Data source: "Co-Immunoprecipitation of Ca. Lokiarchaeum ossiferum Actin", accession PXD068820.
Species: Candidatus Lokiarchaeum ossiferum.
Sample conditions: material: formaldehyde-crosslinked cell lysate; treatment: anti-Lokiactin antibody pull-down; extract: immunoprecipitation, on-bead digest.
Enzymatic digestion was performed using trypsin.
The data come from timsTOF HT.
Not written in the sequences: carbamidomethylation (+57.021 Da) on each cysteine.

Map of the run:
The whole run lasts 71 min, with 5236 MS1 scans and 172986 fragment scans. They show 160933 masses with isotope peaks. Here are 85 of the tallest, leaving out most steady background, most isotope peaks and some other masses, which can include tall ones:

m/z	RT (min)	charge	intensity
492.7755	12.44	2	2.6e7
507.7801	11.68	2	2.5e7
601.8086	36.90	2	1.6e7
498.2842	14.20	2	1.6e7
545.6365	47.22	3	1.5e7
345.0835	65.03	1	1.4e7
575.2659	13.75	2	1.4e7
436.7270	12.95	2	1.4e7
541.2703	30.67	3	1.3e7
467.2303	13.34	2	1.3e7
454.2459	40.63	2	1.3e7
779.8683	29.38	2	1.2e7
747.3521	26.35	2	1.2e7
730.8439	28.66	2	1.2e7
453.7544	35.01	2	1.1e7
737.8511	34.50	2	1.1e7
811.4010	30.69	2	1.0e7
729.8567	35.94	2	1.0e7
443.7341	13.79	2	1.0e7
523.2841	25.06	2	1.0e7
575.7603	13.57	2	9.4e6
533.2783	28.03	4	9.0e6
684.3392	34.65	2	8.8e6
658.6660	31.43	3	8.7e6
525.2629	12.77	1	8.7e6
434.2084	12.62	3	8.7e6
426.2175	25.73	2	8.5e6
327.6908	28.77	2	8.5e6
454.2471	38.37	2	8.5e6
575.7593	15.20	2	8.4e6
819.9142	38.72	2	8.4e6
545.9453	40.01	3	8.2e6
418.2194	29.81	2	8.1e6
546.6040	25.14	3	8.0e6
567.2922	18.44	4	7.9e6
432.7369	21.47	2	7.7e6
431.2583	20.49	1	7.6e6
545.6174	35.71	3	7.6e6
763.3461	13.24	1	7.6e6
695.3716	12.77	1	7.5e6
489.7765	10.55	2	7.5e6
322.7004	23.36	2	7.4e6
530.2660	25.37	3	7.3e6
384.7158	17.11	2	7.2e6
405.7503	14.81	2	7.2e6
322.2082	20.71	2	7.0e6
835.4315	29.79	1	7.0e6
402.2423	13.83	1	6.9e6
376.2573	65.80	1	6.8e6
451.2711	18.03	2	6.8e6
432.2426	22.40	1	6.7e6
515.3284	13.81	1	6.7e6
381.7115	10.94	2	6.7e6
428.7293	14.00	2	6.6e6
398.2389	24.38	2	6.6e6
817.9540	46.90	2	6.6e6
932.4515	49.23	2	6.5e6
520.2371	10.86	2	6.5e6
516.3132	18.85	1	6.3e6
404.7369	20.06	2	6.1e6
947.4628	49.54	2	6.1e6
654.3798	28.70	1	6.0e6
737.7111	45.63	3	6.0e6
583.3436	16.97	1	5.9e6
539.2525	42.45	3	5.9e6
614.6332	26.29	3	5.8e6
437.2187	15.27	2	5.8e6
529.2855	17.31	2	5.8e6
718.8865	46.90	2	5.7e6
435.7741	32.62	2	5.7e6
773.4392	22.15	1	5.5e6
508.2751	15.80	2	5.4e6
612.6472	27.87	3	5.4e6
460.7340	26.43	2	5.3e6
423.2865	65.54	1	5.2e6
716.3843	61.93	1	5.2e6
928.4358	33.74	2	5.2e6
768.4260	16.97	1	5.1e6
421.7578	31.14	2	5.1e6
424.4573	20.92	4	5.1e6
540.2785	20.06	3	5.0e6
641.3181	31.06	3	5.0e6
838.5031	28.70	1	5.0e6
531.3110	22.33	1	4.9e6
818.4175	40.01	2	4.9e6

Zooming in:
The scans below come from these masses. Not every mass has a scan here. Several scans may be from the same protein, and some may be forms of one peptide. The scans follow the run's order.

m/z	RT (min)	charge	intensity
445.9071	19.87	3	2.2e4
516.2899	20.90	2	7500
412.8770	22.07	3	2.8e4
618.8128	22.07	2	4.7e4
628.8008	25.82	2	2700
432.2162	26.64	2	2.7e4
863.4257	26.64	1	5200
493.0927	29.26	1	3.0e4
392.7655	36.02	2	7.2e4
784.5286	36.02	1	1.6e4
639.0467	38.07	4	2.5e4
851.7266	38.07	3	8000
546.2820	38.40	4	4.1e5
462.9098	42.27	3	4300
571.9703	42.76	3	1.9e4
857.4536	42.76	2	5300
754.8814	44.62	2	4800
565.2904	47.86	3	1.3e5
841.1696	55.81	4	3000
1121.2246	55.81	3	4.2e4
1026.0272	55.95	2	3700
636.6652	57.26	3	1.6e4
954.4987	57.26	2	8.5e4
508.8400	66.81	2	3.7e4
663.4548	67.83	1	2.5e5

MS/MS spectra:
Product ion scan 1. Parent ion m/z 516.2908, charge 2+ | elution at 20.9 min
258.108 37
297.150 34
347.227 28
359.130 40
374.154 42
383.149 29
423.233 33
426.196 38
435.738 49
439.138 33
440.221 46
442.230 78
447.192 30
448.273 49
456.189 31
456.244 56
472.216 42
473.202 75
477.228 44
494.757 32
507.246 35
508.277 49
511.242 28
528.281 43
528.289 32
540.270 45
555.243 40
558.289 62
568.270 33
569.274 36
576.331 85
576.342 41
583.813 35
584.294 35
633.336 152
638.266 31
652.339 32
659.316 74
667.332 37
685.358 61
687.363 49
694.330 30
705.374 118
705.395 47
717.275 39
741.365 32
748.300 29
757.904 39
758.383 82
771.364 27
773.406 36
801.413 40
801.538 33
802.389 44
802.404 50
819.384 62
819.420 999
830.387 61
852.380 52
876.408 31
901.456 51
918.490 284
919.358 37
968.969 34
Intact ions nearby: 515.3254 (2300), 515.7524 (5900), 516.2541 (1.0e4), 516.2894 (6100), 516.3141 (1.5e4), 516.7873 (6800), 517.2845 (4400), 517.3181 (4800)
Top hit: IVNEQTISK
Match confidence: 99%
Assignments: internal EQ 258.108, y3 347.227, y4 448.273, b4 456.244, y5 576.331, b5 584.294, b6-H2O 667.332, b6 685.358, y6-H2O 687.363, y6 705.374, y7-H2O 801.413, y7-NH3 802.389, y7 819.420, y8-NH3 901.456, y8 918.490

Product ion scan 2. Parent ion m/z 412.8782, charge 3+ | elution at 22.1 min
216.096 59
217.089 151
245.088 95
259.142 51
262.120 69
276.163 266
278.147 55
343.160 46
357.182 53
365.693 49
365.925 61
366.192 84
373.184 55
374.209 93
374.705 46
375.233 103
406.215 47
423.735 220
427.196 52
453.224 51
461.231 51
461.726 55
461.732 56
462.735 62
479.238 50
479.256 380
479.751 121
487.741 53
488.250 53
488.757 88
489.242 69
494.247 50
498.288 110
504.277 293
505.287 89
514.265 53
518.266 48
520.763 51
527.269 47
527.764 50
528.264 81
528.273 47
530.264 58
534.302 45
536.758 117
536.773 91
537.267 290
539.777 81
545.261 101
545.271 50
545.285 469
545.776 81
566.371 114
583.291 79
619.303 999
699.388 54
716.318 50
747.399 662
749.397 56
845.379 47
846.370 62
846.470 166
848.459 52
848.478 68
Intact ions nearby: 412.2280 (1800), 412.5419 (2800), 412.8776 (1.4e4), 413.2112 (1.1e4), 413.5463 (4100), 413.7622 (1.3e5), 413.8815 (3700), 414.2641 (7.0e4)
Top hit: FNEVKDEVTR
Match confidence: 99%
Assignments: b2-NH3 245.088, y2-NH3 259.142, b2 262.120, y2 276.163, internal NEV 343.160, y6-NH3++ 365.693, y6++ 374.209, y3 375.233, y7++ 423.735, y8-H2O++ 479.256, y8-NH3++ 479.751, y8++ 488.250, y4 504.277, y9-NH3++ 536.773, y9++ 545.285, y5 619.303, b6-NH3 716.318, y6 747.399, b7-NH3 845.379, y7 846.470

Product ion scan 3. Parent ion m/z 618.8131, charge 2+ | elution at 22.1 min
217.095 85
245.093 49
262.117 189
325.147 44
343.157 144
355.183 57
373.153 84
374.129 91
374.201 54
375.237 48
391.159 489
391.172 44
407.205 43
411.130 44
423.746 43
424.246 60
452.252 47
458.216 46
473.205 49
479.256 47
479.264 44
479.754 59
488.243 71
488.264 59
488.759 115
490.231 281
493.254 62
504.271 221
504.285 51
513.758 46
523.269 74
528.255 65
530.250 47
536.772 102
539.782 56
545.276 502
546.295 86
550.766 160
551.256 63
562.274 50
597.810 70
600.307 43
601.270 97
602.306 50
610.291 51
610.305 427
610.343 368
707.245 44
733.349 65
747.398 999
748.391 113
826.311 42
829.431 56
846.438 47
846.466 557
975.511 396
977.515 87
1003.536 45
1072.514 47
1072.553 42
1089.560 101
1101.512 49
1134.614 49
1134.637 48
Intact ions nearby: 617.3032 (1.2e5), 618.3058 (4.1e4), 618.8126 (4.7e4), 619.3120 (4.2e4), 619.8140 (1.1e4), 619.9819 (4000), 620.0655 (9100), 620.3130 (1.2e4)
The same neutral mass as scan 2, in a different charge state and at about the same time. Shared peaks include that scan's b2, y3, y4, y6, y6++, y7, y7++ and y9++.
Top hit: FNEVKDEVTR
Match confidence: 99%
Assignments: b2-NH3 245.093, b2 262.117, internal NEV 343.157, b3-H2O 373.153, b3-NH3 374.129, y6++ 374.201, y3 375.237, b3 391.159, y7++ 423.746, b4-NH3 473.205, y8-H2O++ 479.256, y8-NH3++ 479.754, y8++ 488.264, b4 490.231, y4 504.271, y9-NH3++ 536.772, y9++ 545.276, b5-H2O 600.307, p-NH3++ 610.305, b6 733.349, y6 747.398, y7-NH3 829.431, y7 846.466, y8 975.511, y9-NH3 1072.514, y9 1089.560

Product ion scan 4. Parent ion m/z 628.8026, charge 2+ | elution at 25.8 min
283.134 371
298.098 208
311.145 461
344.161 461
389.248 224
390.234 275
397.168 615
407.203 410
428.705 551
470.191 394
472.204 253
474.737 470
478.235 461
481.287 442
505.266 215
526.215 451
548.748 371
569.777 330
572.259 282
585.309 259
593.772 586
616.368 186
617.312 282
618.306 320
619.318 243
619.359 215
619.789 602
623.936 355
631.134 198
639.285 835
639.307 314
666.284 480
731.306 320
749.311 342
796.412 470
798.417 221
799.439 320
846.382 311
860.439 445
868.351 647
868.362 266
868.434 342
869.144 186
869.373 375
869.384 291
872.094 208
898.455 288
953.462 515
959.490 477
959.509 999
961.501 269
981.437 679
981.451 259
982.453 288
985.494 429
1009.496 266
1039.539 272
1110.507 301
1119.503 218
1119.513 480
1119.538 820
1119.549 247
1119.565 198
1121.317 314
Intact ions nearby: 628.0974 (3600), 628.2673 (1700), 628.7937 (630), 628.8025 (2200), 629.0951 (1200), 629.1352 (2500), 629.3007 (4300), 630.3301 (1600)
Top hit: HCVEINDIEK
Match confidence: 99%
Assignments: b2 298.098, b5-H2O++ 311.145, b3 397.168, internal EIND 472.204, b4 526.215, y5 618.306, p-H2O++ 619.789, b5 639.285, y7 860.439, b7 868.362, a8 953.462, y8 959.509, b8 981.451, b8 13C 982.453, b9 1110.507, y9 1119.538

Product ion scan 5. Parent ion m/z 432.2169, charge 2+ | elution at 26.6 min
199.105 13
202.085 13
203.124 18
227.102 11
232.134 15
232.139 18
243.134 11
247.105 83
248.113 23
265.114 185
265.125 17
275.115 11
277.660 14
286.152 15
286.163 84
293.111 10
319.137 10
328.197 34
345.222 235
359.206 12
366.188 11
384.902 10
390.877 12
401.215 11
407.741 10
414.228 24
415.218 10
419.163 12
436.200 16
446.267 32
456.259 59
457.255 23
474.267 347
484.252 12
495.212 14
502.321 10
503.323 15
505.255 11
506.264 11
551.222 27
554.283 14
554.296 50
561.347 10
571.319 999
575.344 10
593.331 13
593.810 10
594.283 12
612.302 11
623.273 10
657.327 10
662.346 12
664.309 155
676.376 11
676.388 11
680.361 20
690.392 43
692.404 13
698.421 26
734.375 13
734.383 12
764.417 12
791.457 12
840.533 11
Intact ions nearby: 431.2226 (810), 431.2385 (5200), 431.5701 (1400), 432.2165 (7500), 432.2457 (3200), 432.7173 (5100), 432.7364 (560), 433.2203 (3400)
Top hit: EYPELGR
Match confidence: 99%
Assignments: internal PE 227.102, y2 232.139, internal EL 243.134, y5++ 286.163, b2 293.111, y3-NH3 328.197, y3 345.222, y4-H2O 456.259, y4 474.267, y5-NH3 554.296, y5 571.319, y6 734.383

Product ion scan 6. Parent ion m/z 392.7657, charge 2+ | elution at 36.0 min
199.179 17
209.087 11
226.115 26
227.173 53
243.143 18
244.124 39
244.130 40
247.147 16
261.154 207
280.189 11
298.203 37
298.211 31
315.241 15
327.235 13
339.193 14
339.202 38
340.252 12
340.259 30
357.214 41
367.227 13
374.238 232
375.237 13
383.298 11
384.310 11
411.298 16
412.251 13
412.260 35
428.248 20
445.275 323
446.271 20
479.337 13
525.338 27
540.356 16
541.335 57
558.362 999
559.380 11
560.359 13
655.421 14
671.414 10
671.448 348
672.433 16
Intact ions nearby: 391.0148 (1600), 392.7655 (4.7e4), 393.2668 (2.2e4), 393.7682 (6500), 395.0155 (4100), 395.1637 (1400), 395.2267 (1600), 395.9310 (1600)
Top hit: IILAINK
Match confidence: 90%
Assignments: a2 199.179, b2 227.173, y2-H2O 243.143, y2-NH3 244.130, y2 261.154, internal ILA 298.211, b3 340.259, y3-NH3 357.214, y3 374.238, a4 383.298, b4 411.298, internal LAIN 412.251, y4-NH3 428.248, y4 445.275, y5-NH3 541.335, y5 558.362, y6 671.448

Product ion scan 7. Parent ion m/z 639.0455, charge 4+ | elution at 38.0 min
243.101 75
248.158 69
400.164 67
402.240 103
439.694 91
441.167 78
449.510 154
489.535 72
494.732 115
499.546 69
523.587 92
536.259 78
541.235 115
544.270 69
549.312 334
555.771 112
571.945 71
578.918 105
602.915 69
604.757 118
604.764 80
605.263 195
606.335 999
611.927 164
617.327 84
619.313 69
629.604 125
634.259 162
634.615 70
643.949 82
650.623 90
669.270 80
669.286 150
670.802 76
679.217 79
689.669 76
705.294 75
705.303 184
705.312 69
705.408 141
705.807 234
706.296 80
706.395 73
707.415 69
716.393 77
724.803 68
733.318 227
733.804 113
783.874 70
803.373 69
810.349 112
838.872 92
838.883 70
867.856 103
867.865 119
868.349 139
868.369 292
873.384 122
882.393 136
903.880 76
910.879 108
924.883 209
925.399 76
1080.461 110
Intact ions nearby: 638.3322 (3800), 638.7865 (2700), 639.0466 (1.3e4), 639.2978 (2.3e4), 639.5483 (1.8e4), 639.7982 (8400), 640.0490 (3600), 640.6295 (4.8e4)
Top hit: SIEMHHE[Methyl]AMQEAGPGDNVGFNIR
Match confidence: 45%
Lower-ranked matches: SIE[Methyl]MHHEAMQEAGPGDNVGFNIR - 40%
The doubt is over which residue is modified.
Assignments for the first candidate: y3 402.240, b7++ 439.694, y10-NH3++ 536.259, y4 549.312, b16+++ 578.918, b10++ 604.764, y5 606.335, b11++ 669.286, y6 705.408, b13-NH3++ 724.803, b13++ 733.318, b15++ 810.349, b16++ 867.865, b17++ 924.883, b9 1080.461

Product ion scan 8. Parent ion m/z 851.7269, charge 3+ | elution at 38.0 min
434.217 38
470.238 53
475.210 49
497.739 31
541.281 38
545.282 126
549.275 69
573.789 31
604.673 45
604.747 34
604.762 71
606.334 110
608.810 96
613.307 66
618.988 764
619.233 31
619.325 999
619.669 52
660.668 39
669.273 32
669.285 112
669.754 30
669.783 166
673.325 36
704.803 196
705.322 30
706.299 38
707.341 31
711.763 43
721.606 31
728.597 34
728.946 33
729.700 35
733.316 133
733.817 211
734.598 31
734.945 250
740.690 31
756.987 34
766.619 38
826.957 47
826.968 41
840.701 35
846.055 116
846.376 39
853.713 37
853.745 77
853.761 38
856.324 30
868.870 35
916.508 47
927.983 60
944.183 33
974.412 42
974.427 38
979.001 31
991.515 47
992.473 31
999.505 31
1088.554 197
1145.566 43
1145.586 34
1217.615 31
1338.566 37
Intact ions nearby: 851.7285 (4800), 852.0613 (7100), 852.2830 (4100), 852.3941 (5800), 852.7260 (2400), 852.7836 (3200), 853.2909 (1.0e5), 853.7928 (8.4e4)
Top hit: SIEMHHE[Methyl]AMQEAGPGDNVGFNIR
Match confidence: 20%
Lower-ranked matches: SIE[Methyl]MHHEAMQEAGPGDNVGFNIR - 20%
The doubt is over which residue is modified.
Assignments for the first candidate: b8++ 475.210, b10++ 604.762, y5 606.334, y12++ 608.810, b11++ 669.285, b11++ 13C 669.783, y13++ 673.325, b12++ 704.803, b13++ 733.316, b13++ 13C 733.817, p-NH3+++ 846.055, b18++ 974.427, y9 991.515, y10 1088.554, y11 1145.566

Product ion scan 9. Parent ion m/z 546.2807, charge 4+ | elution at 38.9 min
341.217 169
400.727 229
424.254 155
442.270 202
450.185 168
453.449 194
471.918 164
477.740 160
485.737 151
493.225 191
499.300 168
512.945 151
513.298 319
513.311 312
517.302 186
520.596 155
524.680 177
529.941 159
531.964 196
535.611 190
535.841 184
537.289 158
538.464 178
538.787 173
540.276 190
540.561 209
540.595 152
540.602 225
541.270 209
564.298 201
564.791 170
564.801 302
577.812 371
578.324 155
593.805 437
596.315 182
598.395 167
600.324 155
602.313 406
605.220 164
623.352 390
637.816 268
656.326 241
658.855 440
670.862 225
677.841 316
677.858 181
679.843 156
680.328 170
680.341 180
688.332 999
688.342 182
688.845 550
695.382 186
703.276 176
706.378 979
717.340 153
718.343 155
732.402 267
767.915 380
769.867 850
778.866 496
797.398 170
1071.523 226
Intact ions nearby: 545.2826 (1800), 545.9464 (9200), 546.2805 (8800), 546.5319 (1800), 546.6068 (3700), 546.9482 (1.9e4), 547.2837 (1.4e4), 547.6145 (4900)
Top hit: KAEIALSDYQDHLEATIHK
Match confidence: 90%
Assignments: b4-H2O 424.254, b4 442.270, b5 513.298, y10++ 596.315, y11++ 677.841, y13-H2O++ 769.867, y13++ 778.866

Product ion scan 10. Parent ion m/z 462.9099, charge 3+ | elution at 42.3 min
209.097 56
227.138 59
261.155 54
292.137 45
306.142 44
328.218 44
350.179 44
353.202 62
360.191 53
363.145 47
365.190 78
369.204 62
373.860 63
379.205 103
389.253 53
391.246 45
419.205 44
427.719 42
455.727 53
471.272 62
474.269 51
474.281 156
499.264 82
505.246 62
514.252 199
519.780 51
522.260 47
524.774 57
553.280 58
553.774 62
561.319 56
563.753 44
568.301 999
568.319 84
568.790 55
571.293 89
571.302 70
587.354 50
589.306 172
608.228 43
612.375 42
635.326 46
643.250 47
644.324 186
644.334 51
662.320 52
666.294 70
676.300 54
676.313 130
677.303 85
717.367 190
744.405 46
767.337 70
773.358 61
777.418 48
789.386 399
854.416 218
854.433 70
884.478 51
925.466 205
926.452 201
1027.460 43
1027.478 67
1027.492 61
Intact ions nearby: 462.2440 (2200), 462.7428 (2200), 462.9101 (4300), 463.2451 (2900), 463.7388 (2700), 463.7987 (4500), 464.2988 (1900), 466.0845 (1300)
Top hit: VFLTHINWDNK
Match confidence: 99%
Assignments: y2 261.155, internal HIN 365.190, internal FLTH 499.264, y8-H2O++ 505.246, y8++ 514.252, y10-H2O++ 635.326, y10++ 644.324, y5 676.300, y6 789.386, y7 926.452, y8 1027.492

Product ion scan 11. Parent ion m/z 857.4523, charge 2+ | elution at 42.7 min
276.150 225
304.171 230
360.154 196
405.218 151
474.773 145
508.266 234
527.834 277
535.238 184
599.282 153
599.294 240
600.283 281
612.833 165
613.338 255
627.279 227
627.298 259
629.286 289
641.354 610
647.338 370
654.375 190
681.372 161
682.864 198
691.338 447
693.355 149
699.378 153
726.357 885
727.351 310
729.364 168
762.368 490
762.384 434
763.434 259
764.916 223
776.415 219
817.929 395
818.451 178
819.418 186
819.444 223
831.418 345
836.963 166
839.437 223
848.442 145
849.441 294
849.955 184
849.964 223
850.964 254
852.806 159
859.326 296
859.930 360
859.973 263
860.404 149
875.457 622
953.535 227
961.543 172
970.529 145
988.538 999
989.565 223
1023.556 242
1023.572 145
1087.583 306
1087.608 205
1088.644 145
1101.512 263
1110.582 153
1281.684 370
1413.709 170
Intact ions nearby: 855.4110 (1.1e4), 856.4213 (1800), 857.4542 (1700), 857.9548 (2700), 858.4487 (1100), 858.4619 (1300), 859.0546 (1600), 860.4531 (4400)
Top hit: STLMGHVLIASGAVSDR
Match confidence: 99%
Assignments: y3-NH3 360.154, a6 599.294, y12++ 612.833, b6 627.298, y13++ 641.354, y7 691.338, b7 726.357, y8 762.368, b8 839.437, p-H2O++ 848.442, y9 875.457, y10-H2O 970.529, y10 988.538, b10 1023.572, y11 1087.608, b11 1110.582, y13 1281.684

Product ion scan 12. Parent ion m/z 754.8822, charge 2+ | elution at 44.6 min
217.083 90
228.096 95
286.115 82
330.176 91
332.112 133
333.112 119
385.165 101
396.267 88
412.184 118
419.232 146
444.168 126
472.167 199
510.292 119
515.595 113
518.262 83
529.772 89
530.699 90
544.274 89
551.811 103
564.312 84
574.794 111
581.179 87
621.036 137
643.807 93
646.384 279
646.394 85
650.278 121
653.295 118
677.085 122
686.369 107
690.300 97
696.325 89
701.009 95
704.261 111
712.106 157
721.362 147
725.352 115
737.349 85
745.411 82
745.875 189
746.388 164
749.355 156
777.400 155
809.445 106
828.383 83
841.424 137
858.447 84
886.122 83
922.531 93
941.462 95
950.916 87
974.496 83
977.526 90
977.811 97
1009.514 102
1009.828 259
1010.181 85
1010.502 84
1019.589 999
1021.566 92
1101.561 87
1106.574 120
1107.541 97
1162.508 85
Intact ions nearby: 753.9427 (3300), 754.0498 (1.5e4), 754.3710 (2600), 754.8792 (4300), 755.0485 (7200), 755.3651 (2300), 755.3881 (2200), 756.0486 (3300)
Top hit: SEDGTPLYSIGTIR
Match confidence: 90%
Assignments: b2 217.083, b3 332.112, b5-H2O 472.167, y9++ 510.292, y10-H2O++ 551.811, y6 646.384, p-H2O++ 745.875, y7 809.445, y8 922.531, y9 1019.589

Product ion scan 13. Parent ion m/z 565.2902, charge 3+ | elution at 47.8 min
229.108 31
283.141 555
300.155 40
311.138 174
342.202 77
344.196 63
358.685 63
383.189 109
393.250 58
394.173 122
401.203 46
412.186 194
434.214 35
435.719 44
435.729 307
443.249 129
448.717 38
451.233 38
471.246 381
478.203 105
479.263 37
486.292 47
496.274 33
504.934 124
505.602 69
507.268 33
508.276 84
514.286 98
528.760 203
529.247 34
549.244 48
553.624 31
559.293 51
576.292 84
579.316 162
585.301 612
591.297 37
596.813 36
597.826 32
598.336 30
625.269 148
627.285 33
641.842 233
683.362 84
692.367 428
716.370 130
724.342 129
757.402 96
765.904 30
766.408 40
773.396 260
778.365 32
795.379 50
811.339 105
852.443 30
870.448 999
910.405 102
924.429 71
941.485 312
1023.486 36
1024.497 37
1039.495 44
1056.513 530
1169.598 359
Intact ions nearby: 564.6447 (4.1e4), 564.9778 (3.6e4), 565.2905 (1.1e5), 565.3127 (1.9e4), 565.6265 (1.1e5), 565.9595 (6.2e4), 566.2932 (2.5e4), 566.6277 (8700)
Top hit: YFTIIDAPGHADFVK
Match confidence: 99%
Assignments: a2 283.141, internal IDA 300.155, b2 311.138, internal IID 342.202, y6++ 358.685, y3 393.250, b3-H2O 394.173, b3 412.186, y8++ 435.729, internal TIID 443.249, y9++ 471.246, internal PGHAD 478.203, y4 508.276, y10++ 528.760, p-H2O+++ 559.293, y11-H2O++ 576.292, y5 579.316, y11++ 585.301, internal PGHADF 625.269, y12++ 641.842, y13-H2O++ 683.362, y13++ 692.367, y6 716.370, y14++ 765.904, y14++ 13C 766.408, y7 773.396, y8-H2O 852.443, y8 870.448, y9 941.485, y10-NH3 1039.495, y10 1056.513, y11 1169.598

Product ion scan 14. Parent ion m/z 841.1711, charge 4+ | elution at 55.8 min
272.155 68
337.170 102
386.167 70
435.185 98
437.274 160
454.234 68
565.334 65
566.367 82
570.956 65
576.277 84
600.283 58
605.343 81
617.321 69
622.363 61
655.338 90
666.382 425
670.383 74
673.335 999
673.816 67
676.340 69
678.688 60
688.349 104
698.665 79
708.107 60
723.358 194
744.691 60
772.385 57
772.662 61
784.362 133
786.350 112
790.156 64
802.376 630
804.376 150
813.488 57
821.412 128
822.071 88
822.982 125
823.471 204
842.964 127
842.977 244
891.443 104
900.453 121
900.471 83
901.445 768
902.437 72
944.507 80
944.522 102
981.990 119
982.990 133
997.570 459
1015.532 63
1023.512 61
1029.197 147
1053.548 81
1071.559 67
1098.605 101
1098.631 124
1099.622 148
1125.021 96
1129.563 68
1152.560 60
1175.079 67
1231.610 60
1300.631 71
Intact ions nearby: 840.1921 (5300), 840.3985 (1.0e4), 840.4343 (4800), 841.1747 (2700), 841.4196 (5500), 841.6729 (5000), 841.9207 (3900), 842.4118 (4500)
Top hit: IVGYNTEADVHFVPVSAYVGDNLVEPSPNMK
Match confidence: 90%
Assignments: y6++ 337.170, internal VGDN 386.167, internal YVGD 435.185, y5 576.277, b11++ 600.283, y6 673.335, b12++ 673.816, b13++ 723.358, y7-H2O 784.362, y7 802.376, b15++ 821.412, b17-H2O++ 891.443, b17++ 900.453, y8 901.445, b18++ 981.990, y12 1300.631

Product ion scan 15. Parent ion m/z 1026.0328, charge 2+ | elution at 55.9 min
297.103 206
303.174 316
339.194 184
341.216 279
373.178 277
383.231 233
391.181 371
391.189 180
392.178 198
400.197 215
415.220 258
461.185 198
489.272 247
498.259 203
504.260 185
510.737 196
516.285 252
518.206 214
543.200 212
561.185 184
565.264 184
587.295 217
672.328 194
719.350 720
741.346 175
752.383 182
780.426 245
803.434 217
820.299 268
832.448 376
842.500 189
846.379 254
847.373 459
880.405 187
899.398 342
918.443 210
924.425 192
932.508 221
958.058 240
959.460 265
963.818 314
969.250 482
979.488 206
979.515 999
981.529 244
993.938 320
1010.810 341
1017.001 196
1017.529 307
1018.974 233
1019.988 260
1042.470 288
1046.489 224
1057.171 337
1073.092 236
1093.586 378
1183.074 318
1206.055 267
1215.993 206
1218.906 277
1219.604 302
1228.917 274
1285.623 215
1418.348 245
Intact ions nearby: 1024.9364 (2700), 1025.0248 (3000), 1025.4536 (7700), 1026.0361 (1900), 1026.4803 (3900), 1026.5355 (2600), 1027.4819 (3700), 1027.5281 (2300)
Top hit: SVVETSNELIFIQSIDEK
Match confidence: 90%
Assignments: y3-H2O 373.178, y3 391.181, b4 415.220, b5-H2O 498.259, y4 504.260, y6 719.350, y7 832.448, b8 846.379, b9 959.460, y8 979.515, p-H2O++ 1017.001, p-NH3++ 1017.529, b11 1219.604

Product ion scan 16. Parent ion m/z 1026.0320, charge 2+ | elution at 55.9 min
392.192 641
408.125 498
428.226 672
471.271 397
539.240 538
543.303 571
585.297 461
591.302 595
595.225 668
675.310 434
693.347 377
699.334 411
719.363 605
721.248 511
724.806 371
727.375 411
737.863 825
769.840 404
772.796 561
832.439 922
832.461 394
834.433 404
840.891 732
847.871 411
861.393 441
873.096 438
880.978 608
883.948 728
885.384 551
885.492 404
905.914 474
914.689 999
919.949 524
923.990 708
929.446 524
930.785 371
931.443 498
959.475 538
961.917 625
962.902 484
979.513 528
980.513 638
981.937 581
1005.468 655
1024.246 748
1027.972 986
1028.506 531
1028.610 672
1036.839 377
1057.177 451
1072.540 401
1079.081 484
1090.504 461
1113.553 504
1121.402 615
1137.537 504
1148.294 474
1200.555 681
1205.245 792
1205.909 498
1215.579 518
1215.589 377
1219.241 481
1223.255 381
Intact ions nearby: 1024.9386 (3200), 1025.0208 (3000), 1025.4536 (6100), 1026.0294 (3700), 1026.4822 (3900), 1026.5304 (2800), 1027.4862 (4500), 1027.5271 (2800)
The same precursor as scan 15 and at about the same time. The peaks in common include that scan's b9, y6, y7 and y8.
Top hit: SVVETSNELIFIQSIDEK
Match confidence: 90%
Assignments: b6-H2O 585.297, y5 591.302, b7-H2O 699.334, y6 719.363, y7 832.439, y16-H2O++ 923.990, b9 959.475, y8 979.513, y8 13C 980.513, b10 1072.540

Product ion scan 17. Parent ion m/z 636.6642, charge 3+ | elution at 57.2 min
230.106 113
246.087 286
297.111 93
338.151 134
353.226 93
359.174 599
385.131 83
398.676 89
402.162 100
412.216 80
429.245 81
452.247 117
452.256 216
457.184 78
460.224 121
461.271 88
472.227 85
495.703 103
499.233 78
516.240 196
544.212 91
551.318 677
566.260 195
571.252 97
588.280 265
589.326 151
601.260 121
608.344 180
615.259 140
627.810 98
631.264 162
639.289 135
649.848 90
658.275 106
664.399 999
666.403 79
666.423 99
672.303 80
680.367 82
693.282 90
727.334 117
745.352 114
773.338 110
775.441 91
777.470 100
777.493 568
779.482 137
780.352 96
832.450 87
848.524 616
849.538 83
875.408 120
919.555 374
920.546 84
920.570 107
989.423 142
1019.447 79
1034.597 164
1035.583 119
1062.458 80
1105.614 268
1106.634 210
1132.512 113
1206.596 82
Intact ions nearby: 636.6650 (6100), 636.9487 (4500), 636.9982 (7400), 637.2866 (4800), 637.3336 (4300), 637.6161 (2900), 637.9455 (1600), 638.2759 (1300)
Top hit: NMITGASQADAAILVFSAK
Match confidence: 99%
Assignments: b2 246.087, b3 359.174, internal SQAD 402.162, y4 452.247, b4 460.224, b5-H2O 499.233, y5 551.318, b6-NH3 571.252, b6 588.280, y12-H2O++ 608.344, b7-NH3 658.275, y6 664.399, y7 777.493, y8 848.524, y9 919.555, b10 989.423, y10 1034.597, y11 1105.614

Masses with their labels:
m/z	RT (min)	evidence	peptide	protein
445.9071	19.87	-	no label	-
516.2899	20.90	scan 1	IVNEQTISK	histidine kinase (A0ABY6HYC7)
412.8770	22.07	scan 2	FNEVKDEVTR	tuf
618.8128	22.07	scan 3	FNEVKDEVTR	tuf
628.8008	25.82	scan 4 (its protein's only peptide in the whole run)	HCVEINDIEK	CorA-like Mg2+ transporter protein (A0ABY6HTP0) (rests on one peptide)
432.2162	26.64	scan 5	EYPELGR	tuf
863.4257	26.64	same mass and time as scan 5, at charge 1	EYPELGR	tuf
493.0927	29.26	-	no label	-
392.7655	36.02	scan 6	IILAINK	tuf
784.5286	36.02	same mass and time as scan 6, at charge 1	IILAINK	tuf
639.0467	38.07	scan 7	SIEMHHE[Methyl]AMQEAGPGDNVGFNIR (site uncertain)	tuf
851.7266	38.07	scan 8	SIEMHHE[Methyl]AMQEAGPGDNVGFNIR (only a guess)	tuf, if the peptide is right
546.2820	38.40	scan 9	KAEIALSDYQDHLEATIHK	histidine kinase (A0ABY6HYC7)
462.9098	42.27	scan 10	VFLTHINWDNK	histidine kinase (A0ABY6HYC7)
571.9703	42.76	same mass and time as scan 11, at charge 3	STLMGHVLIASGAVSDR	tuf
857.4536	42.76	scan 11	STLMGHVLIASGAVSDR	tuf
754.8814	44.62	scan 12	SEDGTPLYSIGTIR	histidine kinase (A0ABY6HYC7)
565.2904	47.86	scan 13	YFTIIDAPGHADFVK	tuf
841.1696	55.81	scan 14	IVGYNTEADVHFVPVSAYVGDNLVEPSPNMK	tuf
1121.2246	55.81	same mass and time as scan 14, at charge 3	IVGYNTEADVHFVPVSAYVGDNLVEPSPNMK	tuf
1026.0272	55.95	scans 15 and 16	SVVETSNELIFIQSIDEK	histidine kinase (A0ABY6HYC7)
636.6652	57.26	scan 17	NMITGASQADAAILVFSAK	tuf
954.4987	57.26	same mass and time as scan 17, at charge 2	NMITGASQADAAILVFSAK	tuf
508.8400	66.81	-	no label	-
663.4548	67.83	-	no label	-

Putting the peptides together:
- Scans 1, 9, 10, 12, 15 and 16: 5 peptides of histidine kinase (NEF87_004821, A0ABY6HYC7). These scans cover residues 261-279, 295-303, 334-344, 702-715 and 863-880 of its 1295 residues.
- Scans 2, 3, 5, 6, 7, 11, 13, 14 and 17: 8 peptides of Elongation factor 1-alpha (tuf, A0ABY6HQ50). These scans cover residues 21-37, 86-119, 148-154, 167-176, 180-210, 280-302 and 408-414 of its 443 residues. Scan 8 may belong here too.